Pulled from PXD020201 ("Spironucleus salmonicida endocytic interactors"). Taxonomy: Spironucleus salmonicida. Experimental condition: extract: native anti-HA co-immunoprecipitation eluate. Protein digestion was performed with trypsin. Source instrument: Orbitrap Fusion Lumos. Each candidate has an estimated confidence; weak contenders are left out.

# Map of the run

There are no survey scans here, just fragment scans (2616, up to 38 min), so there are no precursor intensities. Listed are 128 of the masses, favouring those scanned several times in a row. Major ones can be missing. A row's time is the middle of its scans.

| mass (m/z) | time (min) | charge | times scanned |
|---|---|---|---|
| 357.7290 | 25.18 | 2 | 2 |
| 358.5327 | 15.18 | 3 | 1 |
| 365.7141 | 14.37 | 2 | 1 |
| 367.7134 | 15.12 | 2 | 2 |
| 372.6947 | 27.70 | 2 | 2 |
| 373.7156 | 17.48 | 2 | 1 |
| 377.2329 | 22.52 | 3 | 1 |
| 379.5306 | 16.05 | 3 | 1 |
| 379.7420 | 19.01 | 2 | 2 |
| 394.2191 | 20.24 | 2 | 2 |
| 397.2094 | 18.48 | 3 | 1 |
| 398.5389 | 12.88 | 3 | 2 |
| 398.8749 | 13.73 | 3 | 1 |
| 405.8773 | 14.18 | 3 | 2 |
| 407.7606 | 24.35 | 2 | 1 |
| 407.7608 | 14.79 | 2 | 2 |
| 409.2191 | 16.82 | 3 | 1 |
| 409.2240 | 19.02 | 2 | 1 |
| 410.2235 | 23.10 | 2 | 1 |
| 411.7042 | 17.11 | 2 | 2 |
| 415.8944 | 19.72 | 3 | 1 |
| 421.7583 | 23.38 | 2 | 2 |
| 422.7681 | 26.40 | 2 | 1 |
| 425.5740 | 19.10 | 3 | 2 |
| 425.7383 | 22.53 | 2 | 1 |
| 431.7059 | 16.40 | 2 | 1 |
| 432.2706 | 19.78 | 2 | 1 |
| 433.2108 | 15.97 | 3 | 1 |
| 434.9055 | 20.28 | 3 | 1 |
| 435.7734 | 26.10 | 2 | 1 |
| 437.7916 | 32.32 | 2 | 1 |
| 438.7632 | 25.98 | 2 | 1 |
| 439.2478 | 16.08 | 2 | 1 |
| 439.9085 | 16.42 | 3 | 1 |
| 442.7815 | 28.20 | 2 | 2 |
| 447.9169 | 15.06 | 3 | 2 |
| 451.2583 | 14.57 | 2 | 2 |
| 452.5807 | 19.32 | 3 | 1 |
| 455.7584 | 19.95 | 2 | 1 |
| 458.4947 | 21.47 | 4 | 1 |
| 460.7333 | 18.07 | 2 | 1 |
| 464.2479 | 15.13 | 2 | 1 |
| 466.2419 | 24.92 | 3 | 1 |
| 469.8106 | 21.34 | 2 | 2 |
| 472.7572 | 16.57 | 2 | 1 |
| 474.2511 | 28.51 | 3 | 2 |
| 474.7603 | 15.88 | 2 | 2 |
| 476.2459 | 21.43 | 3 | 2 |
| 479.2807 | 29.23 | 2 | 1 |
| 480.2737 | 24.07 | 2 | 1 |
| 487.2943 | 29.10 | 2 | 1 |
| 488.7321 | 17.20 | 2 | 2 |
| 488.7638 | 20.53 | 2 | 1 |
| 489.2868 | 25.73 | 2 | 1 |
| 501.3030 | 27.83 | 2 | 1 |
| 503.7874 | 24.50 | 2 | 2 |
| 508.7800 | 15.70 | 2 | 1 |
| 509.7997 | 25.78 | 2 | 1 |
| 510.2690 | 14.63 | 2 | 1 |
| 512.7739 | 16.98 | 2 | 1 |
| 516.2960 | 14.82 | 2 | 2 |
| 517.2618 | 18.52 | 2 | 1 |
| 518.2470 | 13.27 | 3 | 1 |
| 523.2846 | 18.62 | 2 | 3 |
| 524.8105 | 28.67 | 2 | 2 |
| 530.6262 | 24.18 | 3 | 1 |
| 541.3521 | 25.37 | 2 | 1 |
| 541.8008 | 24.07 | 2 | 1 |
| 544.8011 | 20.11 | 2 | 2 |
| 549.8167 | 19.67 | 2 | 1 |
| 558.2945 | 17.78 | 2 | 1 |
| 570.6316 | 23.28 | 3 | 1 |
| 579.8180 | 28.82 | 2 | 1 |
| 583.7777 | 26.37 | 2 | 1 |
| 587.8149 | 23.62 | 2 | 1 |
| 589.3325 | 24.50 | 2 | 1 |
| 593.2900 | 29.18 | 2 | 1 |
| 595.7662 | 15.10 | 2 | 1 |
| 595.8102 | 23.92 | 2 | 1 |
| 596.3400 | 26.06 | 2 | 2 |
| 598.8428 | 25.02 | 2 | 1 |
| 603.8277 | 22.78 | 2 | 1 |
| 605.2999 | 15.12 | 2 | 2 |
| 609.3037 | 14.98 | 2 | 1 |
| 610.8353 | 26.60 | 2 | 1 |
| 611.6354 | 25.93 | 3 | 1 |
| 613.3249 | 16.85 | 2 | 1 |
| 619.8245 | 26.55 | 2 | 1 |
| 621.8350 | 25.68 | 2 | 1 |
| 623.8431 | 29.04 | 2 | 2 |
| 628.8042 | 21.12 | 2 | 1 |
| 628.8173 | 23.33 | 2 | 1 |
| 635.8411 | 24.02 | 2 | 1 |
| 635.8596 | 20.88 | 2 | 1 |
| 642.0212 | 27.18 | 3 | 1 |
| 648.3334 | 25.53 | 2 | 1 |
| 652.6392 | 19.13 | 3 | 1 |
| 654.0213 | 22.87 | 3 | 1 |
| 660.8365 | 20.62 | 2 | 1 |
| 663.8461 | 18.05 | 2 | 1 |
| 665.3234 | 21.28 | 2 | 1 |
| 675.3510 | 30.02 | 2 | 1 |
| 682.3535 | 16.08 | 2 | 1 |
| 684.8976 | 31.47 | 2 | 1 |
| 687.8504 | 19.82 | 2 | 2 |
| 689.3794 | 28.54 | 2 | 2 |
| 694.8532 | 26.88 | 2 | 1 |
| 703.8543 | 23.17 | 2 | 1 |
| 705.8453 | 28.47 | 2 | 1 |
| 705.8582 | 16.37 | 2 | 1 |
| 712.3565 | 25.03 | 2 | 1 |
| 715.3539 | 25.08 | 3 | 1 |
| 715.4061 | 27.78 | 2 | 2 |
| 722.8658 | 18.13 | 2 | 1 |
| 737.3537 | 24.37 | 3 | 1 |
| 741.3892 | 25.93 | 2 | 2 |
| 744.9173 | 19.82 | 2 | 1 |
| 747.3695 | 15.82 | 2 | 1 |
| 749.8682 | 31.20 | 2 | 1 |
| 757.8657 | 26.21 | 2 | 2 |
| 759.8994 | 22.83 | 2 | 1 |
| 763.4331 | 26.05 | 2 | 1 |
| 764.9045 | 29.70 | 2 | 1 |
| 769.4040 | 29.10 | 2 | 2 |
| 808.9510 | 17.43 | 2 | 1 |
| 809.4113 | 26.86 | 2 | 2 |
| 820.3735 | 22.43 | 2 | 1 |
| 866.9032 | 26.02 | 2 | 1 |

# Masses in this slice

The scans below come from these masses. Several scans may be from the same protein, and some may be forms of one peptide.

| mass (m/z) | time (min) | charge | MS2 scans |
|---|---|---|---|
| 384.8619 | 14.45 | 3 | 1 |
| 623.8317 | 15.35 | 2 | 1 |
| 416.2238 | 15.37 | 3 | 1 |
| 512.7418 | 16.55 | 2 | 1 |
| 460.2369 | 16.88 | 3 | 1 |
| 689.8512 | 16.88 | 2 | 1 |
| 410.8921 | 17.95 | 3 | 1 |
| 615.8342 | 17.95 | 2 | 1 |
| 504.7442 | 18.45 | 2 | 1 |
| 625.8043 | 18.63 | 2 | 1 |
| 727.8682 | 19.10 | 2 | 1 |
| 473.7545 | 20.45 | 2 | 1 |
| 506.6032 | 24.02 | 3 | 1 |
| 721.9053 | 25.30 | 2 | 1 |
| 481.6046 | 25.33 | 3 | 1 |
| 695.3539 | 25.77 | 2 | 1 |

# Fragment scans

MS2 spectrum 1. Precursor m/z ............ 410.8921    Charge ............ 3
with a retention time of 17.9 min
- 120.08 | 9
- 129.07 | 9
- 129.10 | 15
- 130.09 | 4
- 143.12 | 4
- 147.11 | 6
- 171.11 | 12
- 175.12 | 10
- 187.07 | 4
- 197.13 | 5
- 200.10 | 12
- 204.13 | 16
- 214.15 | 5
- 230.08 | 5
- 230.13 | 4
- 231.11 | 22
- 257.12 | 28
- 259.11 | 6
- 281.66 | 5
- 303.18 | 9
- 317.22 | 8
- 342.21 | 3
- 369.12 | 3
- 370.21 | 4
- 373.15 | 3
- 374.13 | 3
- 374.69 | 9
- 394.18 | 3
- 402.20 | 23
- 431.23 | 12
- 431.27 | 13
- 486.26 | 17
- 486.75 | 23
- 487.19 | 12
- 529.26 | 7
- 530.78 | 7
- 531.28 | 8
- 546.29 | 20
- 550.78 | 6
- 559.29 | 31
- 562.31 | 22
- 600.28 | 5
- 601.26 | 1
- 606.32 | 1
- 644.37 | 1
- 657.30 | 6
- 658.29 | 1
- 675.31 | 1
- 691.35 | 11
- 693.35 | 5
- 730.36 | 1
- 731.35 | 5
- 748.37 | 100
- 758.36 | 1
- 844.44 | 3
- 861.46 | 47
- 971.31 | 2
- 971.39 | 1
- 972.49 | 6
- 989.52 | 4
Explained peaks:
- 175.12: y(1)
- 303.18: y(2)
- 431.27: y(3)
- 562.31: y(4)
- 281.66: y(4) 2+
- 691.35: y(5)
- 748.37: y(6)
- 374.69: y(6) 2+
- 861.46: y(7)
- 431.23: y(7) 2+
- 989.52: y(8)
- 530.78: y(9) 2+
- 559.29: y(10) 2+
- 171.11: b(2)
- 370.21: b(4)
- 730.36: y(6)-H2O
- 731.35: y(6)-NH3
- 844.44: y(7)-NH3
- 972.49: y(8)-NH3
- 486.26: y(8)-H2O 2+
- 486.75: y(8)-NH3 2+
- 550.78: y(10)-NH3 2+
- 143.12: a(2)
- 214.15: a(3)
- 342.21: a(4)
- 129.07: int GA
- 187.07: int GE
- 200.10: int AQ
- 257.12: int GAQ
- 531.28: y(9) 2+ isotope
Proposed sequence: LGAQIGEMKQR (prob. 99%)

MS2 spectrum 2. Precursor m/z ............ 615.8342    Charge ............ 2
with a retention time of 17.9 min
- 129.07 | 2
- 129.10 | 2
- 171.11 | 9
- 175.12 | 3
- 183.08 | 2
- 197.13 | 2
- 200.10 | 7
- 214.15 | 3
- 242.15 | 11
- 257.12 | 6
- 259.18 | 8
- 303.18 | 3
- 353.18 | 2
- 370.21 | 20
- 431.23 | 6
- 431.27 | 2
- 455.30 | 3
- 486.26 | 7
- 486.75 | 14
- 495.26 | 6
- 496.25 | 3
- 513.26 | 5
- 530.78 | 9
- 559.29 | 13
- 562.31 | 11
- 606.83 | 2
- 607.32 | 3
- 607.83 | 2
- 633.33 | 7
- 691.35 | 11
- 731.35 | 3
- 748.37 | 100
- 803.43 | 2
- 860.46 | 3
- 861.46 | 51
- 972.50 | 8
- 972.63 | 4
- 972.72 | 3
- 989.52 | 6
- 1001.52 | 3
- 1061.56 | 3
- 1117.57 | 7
Same neutral mass as scan 1, at another charge and at about the same time. Recurring here: scan 1's y(4), y(5), y(6), y(7), y(7) 2+, y(8), y(9) 2+ and y(10) 2+.
Explained peaks:
- 175.12: y(1)
- 303.18: y(2)
- 431.27: y(3)
- 562.31: y(4)
- 691.35: y(5)
- 748.37: y(6)
- 861.46: y(7)
- 431.23: y(7) 2+
- 989.52: y(8)
- 495.26: y(8) 2+
- 530.78: y(9) 2+
- 1117.57: y(10)
- 559.29: y(10) 2+
- 171.11: b(2)
- 242.15: b(3)
- 370.21: b(4)
- 731.35: y(6)-NH3
- 972.50: y(8)-NH3
- 486.26: y(8)-H2O 2+
- 486.75: y(8)-NH3 2+
- 353.18: b(4)-NH3
- 214.15: a(3)
- 606.83: precursor-H2O 2+
- 607.32: precursor-NH3 2+
- 129.07: int GA
- 200.10: int AQ
- 257.12: int GAQ
Proposed sequence: LGAQIGEMKQR (prob. 99%)

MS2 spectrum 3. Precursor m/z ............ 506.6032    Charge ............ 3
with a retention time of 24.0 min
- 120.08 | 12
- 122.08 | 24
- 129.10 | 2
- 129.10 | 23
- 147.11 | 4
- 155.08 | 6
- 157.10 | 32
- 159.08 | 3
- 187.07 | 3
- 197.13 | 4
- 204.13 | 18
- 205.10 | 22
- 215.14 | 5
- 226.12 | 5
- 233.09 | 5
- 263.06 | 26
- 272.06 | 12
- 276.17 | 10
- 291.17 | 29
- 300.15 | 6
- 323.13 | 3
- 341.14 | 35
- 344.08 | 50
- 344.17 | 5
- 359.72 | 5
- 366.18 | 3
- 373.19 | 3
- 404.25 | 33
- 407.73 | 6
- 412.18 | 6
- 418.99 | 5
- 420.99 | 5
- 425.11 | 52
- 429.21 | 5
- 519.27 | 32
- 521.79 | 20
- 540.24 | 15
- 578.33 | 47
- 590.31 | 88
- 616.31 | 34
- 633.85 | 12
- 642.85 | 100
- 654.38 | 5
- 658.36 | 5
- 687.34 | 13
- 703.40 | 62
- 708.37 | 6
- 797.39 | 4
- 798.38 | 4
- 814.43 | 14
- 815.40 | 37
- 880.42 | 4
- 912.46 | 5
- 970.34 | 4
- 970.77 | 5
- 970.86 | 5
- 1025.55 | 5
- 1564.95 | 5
Explained peaks:
- 147.11: y(1)
- 204.13: y(2)
- 291.17: y(3)
- 404.25: y(4)
- 519.27: y(5)
- 590.31: y(6)
- 703.40: y(7)
- 276.17: b(2)
- 616.31: b(6)
- 687.34: b(7)
- 344.17: b(7) 2+
- 815.40: b(8)
- 129.10: y(1)-H2O
- 814.43: y(8)-NH3
- 797.39: b(8)-H2O
- 155.08: int PG
- 159.08: int AD-CO
- 187.07: int AD
- 226.12: int PGA
- 300.15: int IAD
- 341.14: int PGAD
- 373.19: int FPGA
- 412.18: int PGADA
- 540.24: int PGADAQ
- 120.08: imm(F)
Proposed sequence: KFPGADAQIADLSGK (prob. 99%)

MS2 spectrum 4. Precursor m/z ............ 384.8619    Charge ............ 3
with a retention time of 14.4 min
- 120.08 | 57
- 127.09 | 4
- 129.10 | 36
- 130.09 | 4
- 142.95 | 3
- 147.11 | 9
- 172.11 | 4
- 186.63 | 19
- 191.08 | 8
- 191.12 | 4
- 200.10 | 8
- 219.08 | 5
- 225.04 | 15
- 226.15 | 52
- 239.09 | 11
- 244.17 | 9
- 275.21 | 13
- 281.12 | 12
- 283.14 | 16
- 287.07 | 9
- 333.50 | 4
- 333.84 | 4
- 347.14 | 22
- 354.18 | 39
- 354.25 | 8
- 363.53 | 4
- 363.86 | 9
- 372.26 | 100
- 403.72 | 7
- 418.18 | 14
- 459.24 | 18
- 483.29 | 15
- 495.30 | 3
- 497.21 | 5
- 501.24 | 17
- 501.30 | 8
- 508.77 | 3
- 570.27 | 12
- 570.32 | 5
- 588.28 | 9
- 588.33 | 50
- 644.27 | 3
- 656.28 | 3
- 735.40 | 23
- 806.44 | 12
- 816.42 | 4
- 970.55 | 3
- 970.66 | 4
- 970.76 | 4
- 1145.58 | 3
Explained peaks:
- 147.11: y(1)
- 275.21: y(2)
- 372.26: y(3)
- 186.63: y(3) 2+
- 501.30: y(4)
- 588.33: y(5)
- 735.40: y(6)
- 806.44: y(7)
- 403.72: y(7) 2+
- 219.08: b(2)
- 347.14: b(3)
- 418.18: b(4)
- 129.10: y(1)-H2O
- 130.09: y(1)-NH3
- 354.25: y(3)-H2O
- 483.29: y(4)-H2O
- 570.32: y(5)-H2O
- 459.24: y(8)-NH3 2+
- 283.14: b(3)-CH4SO
- 354.18: b(4)-CH4SO
- 501.24: b(5)-CH4SO
- 588.28: b(6)-CH4SO
- 191.08: a(2)
- 363.53: precursor-CH4SO 3+
- 172.11: int AQ-CO
- 200.10: int AQ
- 226.15: int PK
- 120.08: imm(F)
Proposed sequence: M(ox)AQAFSEPKK (prob. 99%)

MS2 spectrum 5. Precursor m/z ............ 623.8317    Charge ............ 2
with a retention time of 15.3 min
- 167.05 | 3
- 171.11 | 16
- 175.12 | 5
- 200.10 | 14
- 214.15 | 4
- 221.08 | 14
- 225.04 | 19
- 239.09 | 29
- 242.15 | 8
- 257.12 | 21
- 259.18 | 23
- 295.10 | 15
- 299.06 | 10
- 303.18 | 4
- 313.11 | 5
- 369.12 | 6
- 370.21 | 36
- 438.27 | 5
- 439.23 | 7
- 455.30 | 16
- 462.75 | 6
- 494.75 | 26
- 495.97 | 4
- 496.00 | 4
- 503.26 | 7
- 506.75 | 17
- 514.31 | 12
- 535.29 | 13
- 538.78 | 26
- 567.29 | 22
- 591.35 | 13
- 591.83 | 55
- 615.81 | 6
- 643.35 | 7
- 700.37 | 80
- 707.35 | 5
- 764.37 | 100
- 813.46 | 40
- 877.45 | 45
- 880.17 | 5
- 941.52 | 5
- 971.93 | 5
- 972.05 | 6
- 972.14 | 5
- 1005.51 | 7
Against scan 1, the neutral mass is about 15.99 Da heavier. Recurring here: scan 1's b(2), b(4), y(1) and y(2). Moved by the same mass, divided by the ion's charge: scan 1's y(5) to 707.35, y(6) to 764.37, y(7) to 877.45, y(7) 2+ to 439.23, y(8) to 1005.51.
Explained peaks:
- 175.12: y(1)
- 303.18: y(2)
- 707.35: y(5)
- 764.37: y(6)
- 877.45: y(7)
- 439.23: y(7) 2+
- 1005.51: y(8)
- 503.26: y(8) 2+
- 538.78: y(9) 2+
- 567.29: y(10) 2+
- 171.11: b(2)
- 242.15: b(3)
- 370.21: b(4)
- 514.31: y(4)-CH4SO
- 643.35: y(5)-CH4SO
- 700.37: y(6)-CH4SO
- 813.46: y(7)-CH4SO
- 941.52: y(8)-CH4SO
- 494.75: y(8)-NH3 2+
- 535.29: y(10)-CH4SO 2+
- 214.15: a(3)
- 591.83: precursor-CH4SO 2+
- 200.10: int AQ
- 257.12: int GAQ
Proposed sequence: LGAQIGEM(ox)KQR (prob. 99%)

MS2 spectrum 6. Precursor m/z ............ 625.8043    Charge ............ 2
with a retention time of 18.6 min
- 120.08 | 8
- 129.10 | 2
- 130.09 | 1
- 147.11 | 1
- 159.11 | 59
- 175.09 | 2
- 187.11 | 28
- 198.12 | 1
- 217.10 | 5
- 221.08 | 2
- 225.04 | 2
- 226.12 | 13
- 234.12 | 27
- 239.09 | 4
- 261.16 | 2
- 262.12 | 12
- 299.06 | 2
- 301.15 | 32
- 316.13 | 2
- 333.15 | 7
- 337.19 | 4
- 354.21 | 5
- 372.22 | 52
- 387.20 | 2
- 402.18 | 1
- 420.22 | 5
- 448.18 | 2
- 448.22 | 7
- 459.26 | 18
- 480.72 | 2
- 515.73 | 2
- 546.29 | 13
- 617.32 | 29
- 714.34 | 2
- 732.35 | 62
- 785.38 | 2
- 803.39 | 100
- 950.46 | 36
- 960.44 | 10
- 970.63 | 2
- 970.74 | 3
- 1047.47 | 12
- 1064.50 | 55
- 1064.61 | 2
Explained peaks:
- 147.11: y(1)
- 372.22: y(3)
- 459.26: y(4)
- 546.29: y(5)
- 617.32: y(6)
- 732.35: y(7)
- 803.39: y(8)
- 950.46: y(9)
- 1064.50: y(10)
- 187.11: b(2)
- 301.15: b(3)
- 448.22: b(4)
- 129.10: y(1)-H2O
- 130.09: y(1)-NH3
- 354.21: y(3)-H2O
- 714.34: y(7)-H2O
- 785.38: y(8)-H2O
- 1047.47: y(10)-NH3
- 159.11: a(2)
- 420.22: a(4)
- 198.12: int PQ-CO
- 226.12: int PQ
- 234.12: int NF-CO
- 262.12: int NF
- 333.15: int NFA
- 448.18: int NFAD
- 120.08: imm(F)
Proposed sequence: SVNFADASSPQK (prob. 99%)

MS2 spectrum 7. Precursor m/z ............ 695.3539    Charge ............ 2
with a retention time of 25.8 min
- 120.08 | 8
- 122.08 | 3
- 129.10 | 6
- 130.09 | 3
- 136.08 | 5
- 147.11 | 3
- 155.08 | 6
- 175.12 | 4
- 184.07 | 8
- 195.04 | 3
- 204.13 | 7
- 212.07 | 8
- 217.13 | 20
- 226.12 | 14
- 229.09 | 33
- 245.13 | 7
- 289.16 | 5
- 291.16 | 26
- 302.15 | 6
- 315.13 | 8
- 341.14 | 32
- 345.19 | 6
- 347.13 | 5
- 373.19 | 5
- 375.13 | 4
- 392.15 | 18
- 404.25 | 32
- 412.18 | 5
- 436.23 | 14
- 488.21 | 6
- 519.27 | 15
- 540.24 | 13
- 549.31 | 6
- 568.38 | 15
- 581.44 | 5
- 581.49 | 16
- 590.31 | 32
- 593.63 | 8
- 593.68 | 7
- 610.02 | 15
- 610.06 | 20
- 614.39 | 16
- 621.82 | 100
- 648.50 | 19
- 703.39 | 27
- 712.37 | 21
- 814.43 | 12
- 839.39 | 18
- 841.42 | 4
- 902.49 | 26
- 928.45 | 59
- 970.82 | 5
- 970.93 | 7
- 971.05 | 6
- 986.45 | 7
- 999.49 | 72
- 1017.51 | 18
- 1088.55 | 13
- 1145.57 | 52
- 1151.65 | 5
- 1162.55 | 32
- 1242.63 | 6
Compared with scan 3, the neutral mass is about 128.09 Da lighter. Shared peaks include scan 3's y(1), y(2), y(3), y(4), y(5), y(6) and y(7). Moved by the same mass: that scan's b(6) to 488.21 (b(5) here).
Explained peaks:
- 147.11: y(1)
- 204.13: y(2)
- 291.16: y(3)
- 404.25: y(4)
- 519.27: y(5)
- 590.31: y(6)
- 703.39: y(7)
- 902.49: y(9)
- 1017.51: y(10)
- 1088.55: y(11)
- 1145.57: y(12)
- 1242.63: y(13)
- 621.82: y(13) 2+
- 245.13: b(2)
- 302.15: b(3)
- 373.19: b(4)
- 488.21: b(5)
- 986.45: b(10)
- 129.10: y(1)-H2O
- 130.09: y(1)-NH3
- 814.43: y(8)-NH3
- 217.13: a(2)
- 345.19: a(4)
- 155.08: int PG
- 226.12: int PGA
- 315.13: int DAQ
- 341.14: int PGAD
- 412.18: int PGADA
- 540.24: int PGADAQ
- 120.08: imm(F)
Proposed sequence: FPGADAQIADLSGK (prob. 99%)
Probable co-eluting peptide: NNYASEYIFNR/2 at m/z 695.82, with y(1) 175.12, b(2) 229.09, y(2) 289.16, b(3) 392.15, y(3) 436.23, y(4) 549.31, y(5) 712.37, y(6) 841.42, y(7) 928.45, y(8) 999.49

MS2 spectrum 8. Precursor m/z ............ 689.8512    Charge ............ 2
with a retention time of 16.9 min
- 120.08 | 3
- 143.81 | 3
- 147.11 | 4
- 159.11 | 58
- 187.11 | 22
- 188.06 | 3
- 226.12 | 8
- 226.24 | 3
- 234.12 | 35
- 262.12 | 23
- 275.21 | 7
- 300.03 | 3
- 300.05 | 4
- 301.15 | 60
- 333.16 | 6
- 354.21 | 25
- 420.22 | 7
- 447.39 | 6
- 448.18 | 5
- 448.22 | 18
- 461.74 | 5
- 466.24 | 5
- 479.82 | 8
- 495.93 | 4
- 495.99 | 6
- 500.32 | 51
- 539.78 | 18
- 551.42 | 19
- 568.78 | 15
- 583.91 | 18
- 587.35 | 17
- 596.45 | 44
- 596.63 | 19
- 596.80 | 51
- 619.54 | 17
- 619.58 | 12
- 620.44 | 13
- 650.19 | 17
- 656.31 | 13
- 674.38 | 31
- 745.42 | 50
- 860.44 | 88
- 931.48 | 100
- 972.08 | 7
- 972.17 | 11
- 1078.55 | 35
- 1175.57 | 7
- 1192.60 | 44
Against scan 6, this peptide measures about 128.09 Da heavier. Recurring here: scan 6's b(2), b(3), b(4) and y(1). Moved by the same mass: scan 6's y(3) to 500.32 (y(4) here), y(4) to 587.35 (y(5) here), y(5) to 674.38 (y(6) here), y(6) to 745.42 (y(7) here), y(7) to 860.44 (y(8) here).
Explained peaks:
- 147.11: y(1)
- 275.21: y(2)
- 500.32: y(4)
- 587.35: y(5)
- 674.38: y(6)
- 745.42: y(7)
- 860.44: y(8)
- 931.48: y(9)
- 466.24: y(9) 2+
- 1078.55: y(10)
- 539.78: y(10) 2+
- 1192.60: y(11)
- 596.80: y(11) 2+
- 187.11: b(2)
- 301.15: b(3)
- 448.22: b(4)
- 1175.57: y(11)-NH3
- 159.11: a(2)
- 420.22: a(4)
- 226.12: int PQ
- 234.12: int NF-CO
- 262.12: int NF
- 333.16: int NFA
- 354.21: int PQK
- 448.18: int NFAD
- 120.08: imm(F)
Proposed sequence: SVNFADASSPQKK (prob. 99%)

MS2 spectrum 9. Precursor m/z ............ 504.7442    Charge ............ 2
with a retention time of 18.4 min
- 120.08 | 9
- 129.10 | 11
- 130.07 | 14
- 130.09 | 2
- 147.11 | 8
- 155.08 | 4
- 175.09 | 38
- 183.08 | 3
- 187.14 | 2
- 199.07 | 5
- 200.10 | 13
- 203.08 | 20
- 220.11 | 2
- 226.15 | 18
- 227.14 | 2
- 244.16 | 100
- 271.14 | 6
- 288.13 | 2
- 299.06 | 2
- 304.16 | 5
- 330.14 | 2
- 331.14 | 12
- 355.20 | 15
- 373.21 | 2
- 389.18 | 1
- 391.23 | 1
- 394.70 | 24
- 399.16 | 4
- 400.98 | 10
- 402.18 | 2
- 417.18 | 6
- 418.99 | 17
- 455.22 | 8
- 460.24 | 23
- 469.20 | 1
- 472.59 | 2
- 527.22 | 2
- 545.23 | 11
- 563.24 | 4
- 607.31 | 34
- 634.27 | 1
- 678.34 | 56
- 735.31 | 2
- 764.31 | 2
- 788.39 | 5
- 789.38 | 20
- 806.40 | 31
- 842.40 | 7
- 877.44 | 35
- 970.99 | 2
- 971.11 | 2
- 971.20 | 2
Explained peaks:
- 147.11: y(1)
- 244.16: y(2)
- 373.21: y(3)
- 460.24: y(4)
- 607.31: y(5)
- 304.16: y(5) 2+
- 678.34: y(6)
- 806.40: y(7)
- 877.44: y(8)
- 203.08: b(2)
- 331.14: b(3)
- 402.18: b(4)
- 129.10: y(1)-H2O
- 130.09: y(1)-NH3
- 226.15: y(2)-H2O
- 227.14: y(2)-NH3
- 355.20: y(3)-H2O
- 788.39: y(7)-H2O
- 789.38: y(7)-NH3
- 394.70: y(7)-H2O 2+
- 175.09: a(2)
- 200.10: int AQ
- 271.14: int AQA
- 120.08: imm(F)
Proposed sequence: MAQAFSEPK (prob. 99%)

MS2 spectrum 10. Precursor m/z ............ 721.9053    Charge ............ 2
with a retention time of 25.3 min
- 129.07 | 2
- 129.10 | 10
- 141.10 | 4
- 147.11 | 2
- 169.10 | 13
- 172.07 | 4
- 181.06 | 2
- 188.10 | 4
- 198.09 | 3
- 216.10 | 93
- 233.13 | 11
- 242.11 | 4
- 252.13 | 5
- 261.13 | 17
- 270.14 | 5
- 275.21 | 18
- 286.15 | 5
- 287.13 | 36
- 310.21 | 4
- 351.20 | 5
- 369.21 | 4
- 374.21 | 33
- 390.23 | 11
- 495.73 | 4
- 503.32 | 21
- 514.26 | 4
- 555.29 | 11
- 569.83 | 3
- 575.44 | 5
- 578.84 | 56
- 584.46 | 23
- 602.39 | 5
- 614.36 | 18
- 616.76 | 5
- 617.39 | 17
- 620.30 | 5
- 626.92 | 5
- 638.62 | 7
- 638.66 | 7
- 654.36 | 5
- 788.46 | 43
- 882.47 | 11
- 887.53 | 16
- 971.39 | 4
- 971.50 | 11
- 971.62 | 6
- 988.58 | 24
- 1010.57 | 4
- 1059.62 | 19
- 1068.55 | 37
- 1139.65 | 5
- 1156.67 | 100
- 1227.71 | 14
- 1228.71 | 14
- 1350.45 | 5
Explained peaks:
- 147.11: y(1)
- 275.21: y(2)
- 390.23: y(3)
- 503.32: y(4)
- 602.39: y(5)
- 788.46: y(6)
- 887.53: y(7)
- 988.58: y(8)
- 1059.62: y(9)
- 1156.67: y(10)
- 578.84: y(10) 2+
- 1227.71: y(11)
- 614.36: y(11) 2+
- 216.10: b(2)
- 287.13: b(3)
- 129.10: y(1)-H2O
- 1139.65: y(10)-NH3
- 569.83: y(10)-H2O 2+
- 198.09: b(2)-H2O
- 188.10: a(2)
- 141.10: int AP-CO
- 169.10: int AP
- 252.13: int PAT-H2O
- 270.14: int PAT
- 286.15: int VW
- 369.21: int PATV
- 514.26: int WVLD
- 555.29: int PATVW
- 654.36: int PATVWV
- 1228.71: y(11) isotope
Proposed sequence: TNAPATVWVLDKK (prob. 99%)

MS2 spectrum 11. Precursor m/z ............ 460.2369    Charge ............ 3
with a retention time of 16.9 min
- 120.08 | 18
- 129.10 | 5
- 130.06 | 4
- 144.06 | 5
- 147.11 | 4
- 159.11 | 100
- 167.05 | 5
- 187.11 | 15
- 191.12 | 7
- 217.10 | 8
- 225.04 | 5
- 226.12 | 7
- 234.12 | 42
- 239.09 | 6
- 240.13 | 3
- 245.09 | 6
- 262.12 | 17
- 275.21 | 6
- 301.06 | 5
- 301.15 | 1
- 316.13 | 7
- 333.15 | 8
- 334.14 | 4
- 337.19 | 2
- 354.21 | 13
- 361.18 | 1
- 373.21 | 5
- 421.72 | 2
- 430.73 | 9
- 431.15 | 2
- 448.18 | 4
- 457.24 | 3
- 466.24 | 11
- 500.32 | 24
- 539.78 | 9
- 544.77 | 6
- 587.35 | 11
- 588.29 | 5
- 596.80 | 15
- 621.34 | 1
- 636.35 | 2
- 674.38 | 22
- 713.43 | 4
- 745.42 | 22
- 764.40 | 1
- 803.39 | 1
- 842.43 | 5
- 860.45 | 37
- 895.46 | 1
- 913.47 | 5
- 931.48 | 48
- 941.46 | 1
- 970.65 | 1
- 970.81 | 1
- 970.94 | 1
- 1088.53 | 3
The same neutral mass as scan 8, in a different charge state and at about the same time. The peaks in common include that scan's y(5), y(6), y(7), y(8), y(9), y(9) 2+, y(10) 2+ and y(11) 2+.
Explained peaks:
- 147.11: y(1)
- 275.21: y(2)
- 500.32: y(4)
- 587.35: y(5)
- 674.38: y(6)
- 745.42: y(7)
- 373.21: y(7) 2+
- 860.45: y(8)
- 430.73: y(8) 2+
- 931.48: y(9)
- 466.24: y(9) 2+
- 539.78: y(10) 2+
- 596.80: y(11) 2+
- 187.11: b(2)
- 301.15: b(3)
- 129.10: y(1)-H2O
- 842.43: y(8)-H2O
- 421.72: y(8)-H2O 2+
- 913.47: y(9)-H2O
- 457.24: y(9)-H2O 2+
- 588.29: y(11)-NH3 2+
- 159.11: a(2)
- 226.12: int PQ
- 234.12: int NF-CO
- 262.12: int NF
- 333.15: int NFA
- 334.14: int FAD
- 354.21: int PQK
- 448.18: int NFAD
- 120.08: imm(F)
Proposed sequence: SVNFADASSPQKK (prob. 99%)

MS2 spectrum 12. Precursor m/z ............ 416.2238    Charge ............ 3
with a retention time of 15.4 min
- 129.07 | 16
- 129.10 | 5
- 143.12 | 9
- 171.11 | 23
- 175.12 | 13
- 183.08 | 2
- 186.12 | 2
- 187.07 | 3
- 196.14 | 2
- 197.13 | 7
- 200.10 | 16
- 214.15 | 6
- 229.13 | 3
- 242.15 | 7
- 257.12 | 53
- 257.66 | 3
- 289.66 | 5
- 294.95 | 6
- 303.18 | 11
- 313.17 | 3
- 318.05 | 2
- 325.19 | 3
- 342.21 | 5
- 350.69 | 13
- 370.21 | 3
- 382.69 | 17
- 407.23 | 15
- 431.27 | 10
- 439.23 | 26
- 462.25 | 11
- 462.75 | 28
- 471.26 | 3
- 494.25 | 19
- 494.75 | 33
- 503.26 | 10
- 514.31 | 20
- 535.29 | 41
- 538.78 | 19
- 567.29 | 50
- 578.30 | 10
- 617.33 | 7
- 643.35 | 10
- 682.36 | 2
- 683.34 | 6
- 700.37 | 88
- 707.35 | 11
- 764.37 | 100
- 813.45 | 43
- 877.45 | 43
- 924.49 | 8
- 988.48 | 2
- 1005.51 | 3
The same neutral mass as scan 5, at another charge and at about the same time. Recurring here: that scan's y(5), y(6), y(7), y(7) 2+, y(8), y(8) 2+, y(9) 2+ and y(10) 2+.
Explained peaks:
- 175.12: y(1)
- 303.18: y(2)
- 431.27: y(3)
- 578.30: y(4)
- 289.66: y(4) 2+
- 707.35: y(5)
- 764.37: y(6)
- 382.69: y(6) 2+
- 877.45: y(7)
- 439.23: y(7) 2+
- 1005.51: y(8)
- 503.26: y(8) 2+
- 538.78: y(9) 2+
- 567.29: y(10) 2+
- 171.11: b(2)
- 242.15: b(3)
- 370.21: b(4)
- 514.31: y(4)-CH4SO
- 257.66: y(4)-CH4SO 2+
- 643.35: y(5)-CH4SO
- 700.37: y(6)-CH4SO
- 350.69: y(6)-CH4SO 2+
- 813.45: y(7)-CH4SO
- 407.23: y(7)-CH4SO 2+
- 988.48: y(8)-NH3
- 471.26: y(8)-CH4SO 2+
- 494.25: y(8)-H2O 2+
- 494.75: y(8)-NH3 2+
- 535.29: y(10)-CH4SO 2+
- 143.12: a(2)
- 214.15: a(3)
- 342.21: a(4)
- 129.07: int GA
- 187.07: int GE
- 200.10: int AQ
- 257.12: int GAQ
Proposed sequence: LGAQIGEM(ox)KQR (prob. 99%)

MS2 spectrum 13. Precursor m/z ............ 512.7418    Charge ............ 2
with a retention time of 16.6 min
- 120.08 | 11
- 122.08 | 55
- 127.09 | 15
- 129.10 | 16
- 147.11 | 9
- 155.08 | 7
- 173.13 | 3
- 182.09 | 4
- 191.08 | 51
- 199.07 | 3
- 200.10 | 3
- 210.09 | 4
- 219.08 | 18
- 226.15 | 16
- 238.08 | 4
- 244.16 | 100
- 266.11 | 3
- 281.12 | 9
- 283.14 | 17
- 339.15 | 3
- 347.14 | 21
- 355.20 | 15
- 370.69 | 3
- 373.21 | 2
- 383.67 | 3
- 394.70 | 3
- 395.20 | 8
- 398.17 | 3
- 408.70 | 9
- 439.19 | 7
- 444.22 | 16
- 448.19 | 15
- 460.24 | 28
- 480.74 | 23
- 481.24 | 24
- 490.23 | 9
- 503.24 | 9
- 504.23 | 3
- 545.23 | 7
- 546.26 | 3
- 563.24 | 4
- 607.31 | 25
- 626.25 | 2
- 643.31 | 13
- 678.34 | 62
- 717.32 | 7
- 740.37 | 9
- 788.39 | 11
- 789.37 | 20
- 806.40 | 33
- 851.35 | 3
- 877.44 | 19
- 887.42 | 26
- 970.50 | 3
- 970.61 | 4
Relative to scan 9, the neutral mass is about 16.00 Da heavier. Shared peaks include that scan's y(1), y(2), y(3), y(4), y(5), y(6), y(7) and y(8). Moved by the same mass: scan 9's b(2) to 219.08, b(3) to 347.14.
Explained peaks:
- 147.11: y(1)
- 244.16: y(2)
- 373.21: y(3)
- 460.24: y(4)
- 607.31: y(5)
- 678.34: y(6)
- 806.40: y(7)
- 877.44: y(8)
- 219.08: b(2)
- 347.14: b(3)
- 129.10: y(1)-H2O
- 226.15: y(2)-H2O
- 355.20: y(3)-H2O
- 788.39: y(7)-H2O
- 789.37: y(7)-NH3
- 394.70: y(7)-H2O 2+
- 155.08: b(2)-CH4SO
- 283.14: b(3)-CH4SO
- 717.32: b(7)-CH4SO
- 191.08: a(2)
- 480.74: precursor-CH4SO 2+
- 504.23: precursor-NH3 2+
- 200.10: int AQ
- 120.08: imm(F)
- 481.24: precursor-CH4SO 2+ isotope
Proposed sequence: M(ox)AQAFSEPK (prob. 99%)

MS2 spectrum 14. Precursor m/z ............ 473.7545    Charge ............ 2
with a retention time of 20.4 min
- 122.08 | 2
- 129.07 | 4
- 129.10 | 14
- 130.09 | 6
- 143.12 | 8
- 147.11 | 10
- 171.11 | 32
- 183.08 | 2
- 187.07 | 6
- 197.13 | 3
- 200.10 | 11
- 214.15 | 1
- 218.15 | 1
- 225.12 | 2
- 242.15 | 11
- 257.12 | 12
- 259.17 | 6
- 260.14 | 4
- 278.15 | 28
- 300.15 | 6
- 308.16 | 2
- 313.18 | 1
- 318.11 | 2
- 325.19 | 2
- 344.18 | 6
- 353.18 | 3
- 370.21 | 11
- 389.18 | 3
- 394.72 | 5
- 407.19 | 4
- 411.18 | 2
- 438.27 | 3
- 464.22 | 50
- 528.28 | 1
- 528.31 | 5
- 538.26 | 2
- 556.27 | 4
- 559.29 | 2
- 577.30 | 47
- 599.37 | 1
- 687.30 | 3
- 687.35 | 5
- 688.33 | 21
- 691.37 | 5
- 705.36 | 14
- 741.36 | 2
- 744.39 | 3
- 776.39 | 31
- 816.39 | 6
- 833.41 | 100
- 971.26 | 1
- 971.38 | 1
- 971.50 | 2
Compared with scan 2, this peptide measures about 284.16 Da lighter. Shared peaks include scan 2's b(2), b(3) and b(4). Shifted by that mass: that scan's y(3) to 147.11 (y(1) here), y(4) to 278.15 (y(2) here), y(5) to 407.19 (y(3) here), y(6) to 464.22 (y(4) here), y(7) to 577.30 (y(5) here).
Explained peaks:
- 147.11: y(1)
- 278.15: y(2)
- 407.19: y(3)
- 464.22: y(4)
- 577.30: y(5)
- 705.36: y(6)
- 353.18: y(6) 2+
- 776.39: y(7)
- 833.41: y(8)
- 171.11: b(2)
- 242.15: b(3)
- 370.21: b(4)
- 129.10: y(1)-H2O
- 130.09: y(1)-NH3
- 260.14: y(2)-H2O
- 389.18: y(3)-H2O
- 559.29: y(5)-H2O
- 687.35: y(6)-H2O
- 688.33: y(6)-NH3
- 344.18: y(6)-H2O 2+
- 816.39: y(8)-NH3
- 143.12: a(2)
- 214.15: a(3)
- 129.07: int GA
- 187.07: int GE
- 200.10: int AQ
- 257.12: int GAQ
- 300.15: int IGE
- 313.18: int AQI
- 318.11: int GEM
Proposed sequence: LGAQIGEMK (prob. 99%)

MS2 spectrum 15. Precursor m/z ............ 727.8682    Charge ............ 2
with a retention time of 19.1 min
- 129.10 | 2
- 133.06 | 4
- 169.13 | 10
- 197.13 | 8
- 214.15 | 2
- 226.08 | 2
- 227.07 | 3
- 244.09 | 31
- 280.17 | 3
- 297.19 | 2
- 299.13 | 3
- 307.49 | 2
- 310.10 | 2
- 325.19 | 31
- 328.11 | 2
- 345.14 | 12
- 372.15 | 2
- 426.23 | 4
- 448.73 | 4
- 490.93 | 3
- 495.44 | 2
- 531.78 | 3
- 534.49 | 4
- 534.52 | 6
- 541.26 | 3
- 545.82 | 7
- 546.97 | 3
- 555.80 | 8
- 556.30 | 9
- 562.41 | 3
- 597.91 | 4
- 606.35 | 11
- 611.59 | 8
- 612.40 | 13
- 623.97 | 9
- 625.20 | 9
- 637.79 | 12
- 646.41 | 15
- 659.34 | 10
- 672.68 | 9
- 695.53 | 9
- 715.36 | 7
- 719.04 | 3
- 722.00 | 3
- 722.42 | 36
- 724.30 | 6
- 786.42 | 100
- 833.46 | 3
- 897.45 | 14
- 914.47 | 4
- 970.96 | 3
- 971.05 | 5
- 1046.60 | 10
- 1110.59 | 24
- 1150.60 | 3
Explained peaks:
- 786.42: y(7)
- 914.47: y(8)
- 1110.59: y(10)
- 555.80: y(10) 2+
- 244.09: b(2)
- 345.14: b(3)
- 541.26: b(5)
- 129.10: y(1)-H2O
- 722.42: y(7)-CH4SO
- 897.45: y(8)-NH3
- 1046.60: y(10)-CH4SO
- 226.08: b(2)-H2O
- 227.07: b(2)-NH3
- 328.11: b(3)-NH3
- 169.13: int PV-CO
- 197.13: int PV
- 325.19: int PVQ
- 426.23: int QTPV
- 556.30: y(10) 2+ isotope
Proposed sequence: DQTPVQPPGM(ox)QLK (prob. 90%)

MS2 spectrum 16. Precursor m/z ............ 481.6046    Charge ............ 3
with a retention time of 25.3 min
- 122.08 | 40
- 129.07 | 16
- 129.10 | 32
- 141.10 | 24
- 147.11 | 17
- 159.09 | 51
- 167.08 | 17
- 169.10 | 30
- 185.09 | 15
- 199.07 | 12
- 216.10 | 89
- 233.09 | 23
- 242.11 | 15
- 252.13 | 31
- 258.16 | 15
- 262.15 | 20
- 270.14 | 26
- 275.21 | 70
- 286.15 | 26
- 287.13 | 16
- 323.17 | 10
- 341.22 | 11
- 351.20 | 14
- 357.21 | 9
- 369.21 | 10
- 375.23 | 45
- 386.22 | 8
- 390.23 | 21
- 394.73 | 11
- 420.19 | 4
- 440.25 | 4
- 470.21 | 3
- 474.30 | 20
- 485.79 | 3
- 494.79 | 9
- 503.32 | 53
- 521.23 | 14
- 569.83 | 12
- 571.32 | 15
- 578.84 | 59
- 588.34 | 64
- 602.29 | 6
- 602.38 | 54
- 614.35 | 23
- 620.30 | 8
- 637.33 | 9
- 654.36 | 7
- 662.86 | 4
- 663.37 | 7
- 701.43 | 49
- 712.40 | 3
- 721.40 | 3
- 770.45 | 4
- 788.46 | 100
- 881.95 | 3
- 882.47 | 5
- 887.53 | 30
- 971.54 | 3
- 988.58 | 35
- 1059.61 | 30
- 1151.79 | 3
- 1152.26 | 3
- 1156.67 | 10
Same neutral mass as scan 10, at another charge and at about the same time. The peaks in common include that scan's y(5), y(6), y(7), y(8), y(9), y(10), y(10) 2+ and y(11) 2+.
Explained peaks:
- 147.11: y(1)
- 275.21: y(2)
- 390.23: y(3)
- 503.32: y(4)
- 602.38: y(5)
- 788.46: y(6)
- 394.73: y(6) 2+
- 887.53: y(7)
- 988.58: y(8)
- 494.79: y(8) 2+
- 1059.61: y(9)
- 1156.67: y(10)
- 578.84: y(10) 2+
- 614.35: y(11) 2+
- 216.10: b(2)
- 287.13: b(3)
- 129.10: y(1)-H2O
- 770.45: y(6)-H2O
- 386.22: y(6)-NH3 2+
- 485.79: y(8)-H2O 2+
- 569.83: y(10)-H2O 2+
- 662.86: y(12)-NH3 2+
- 199.07: b(2)-NH3
- 637.33: b(7)-H2O
- 141.10: int AP-CO
- 169.10: int AP
- 252.13: int PAT-H2O
- 258.16: int VW-CO
- 270.14: int PAT
- 286.15: int VW
- 357.21: int LDK
- 369.21: int PATV
- 654.36: int PATVWV
- 159.09: imm(W)
- 663.37: y(12)-NH3 2+ isotope
Proposed sequence: TNAPATVWVLDKK (prob. 99%)
Probable co-eluting peptide: EMINVLSR/2 at m/z 481.26, with y(2) 262.15, y(3) 375.23, y(4) 474.30, y(5) 588.34, y(6) 701.43

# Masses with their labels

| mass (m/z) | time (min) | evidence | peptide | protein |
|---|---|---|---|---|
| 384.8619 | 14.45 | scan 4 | M(ox)AQAFSEPKK | Kinase, SCY1 (V6LEZ7) |
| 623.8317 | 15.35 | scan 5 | LGAQIGEM(ox)KQR | Kinase, SCY1 (V6LEZ7) |
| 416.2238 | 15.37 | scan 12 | LGAQIGEM(ox)KQR | Kinase, SCY1 (V6LEZ7) |
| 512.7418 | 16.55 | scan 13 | M(ox)AQAFSEPK | Kinase, SCY1 (V6LEZ7) |
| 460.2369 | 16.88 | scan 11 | SVNFADASSPQKK | Kinase, SCY1 (V6LEZ7) |
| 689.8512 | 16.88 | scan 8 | SVNFADASSPQKK | Kinase, SCY1 (V6LEZ7) |
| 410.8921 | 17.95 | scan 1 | LGAQIGEMKQR | Kinase, SCY1 (V6LEZ7) |
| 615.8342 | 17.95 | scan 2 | LGAQIGEMKQR | Kinase, SCY1 (V6LEZ7) |
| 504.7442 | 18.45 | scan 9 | MAQAFSEPK | Kinase, SCY1 (V6LEZ7) |
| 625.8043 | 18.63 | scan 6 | SVNFADASSPQK | Kinase, SCY1 (V6LEZ7) |
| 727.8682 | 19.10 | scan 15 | DQTPVQPPGM(ox)QLK | Kinase, SCY1 (V6LEZ7) |
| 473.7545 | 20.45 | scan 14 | LGAQIGEMK | Kinase, SCY1 (V6LEZ7) |
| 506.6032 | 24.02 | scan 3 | KFPGADAQIADLSGK | Kinase, SCY1 (V6LEZ7) |
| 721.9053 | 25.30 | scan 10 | TNAPATVWVLDKK | Kinase, SCY1 (V6LEZ7) |
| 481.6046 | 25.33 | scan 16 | TNAPATVWVLDKK | Kinase, SCY1 (V6LEZ7) |
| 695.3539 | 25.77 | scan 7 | FPGADAQIADLSGK | Kinase, SCY1 (V6LEZ7) |

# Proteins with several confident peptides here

- Scans 1, 2, 3, 4, 5, 6, 7, 8, 9, 10, 11, 12, 13, 14, 15 and 16: 10 peptides of Kinase, SCY1 (SS50377_17229, V6LEZ7). These scans cover residues 36-48, 72-84, 235-261 and 575-595 of its 779 residues.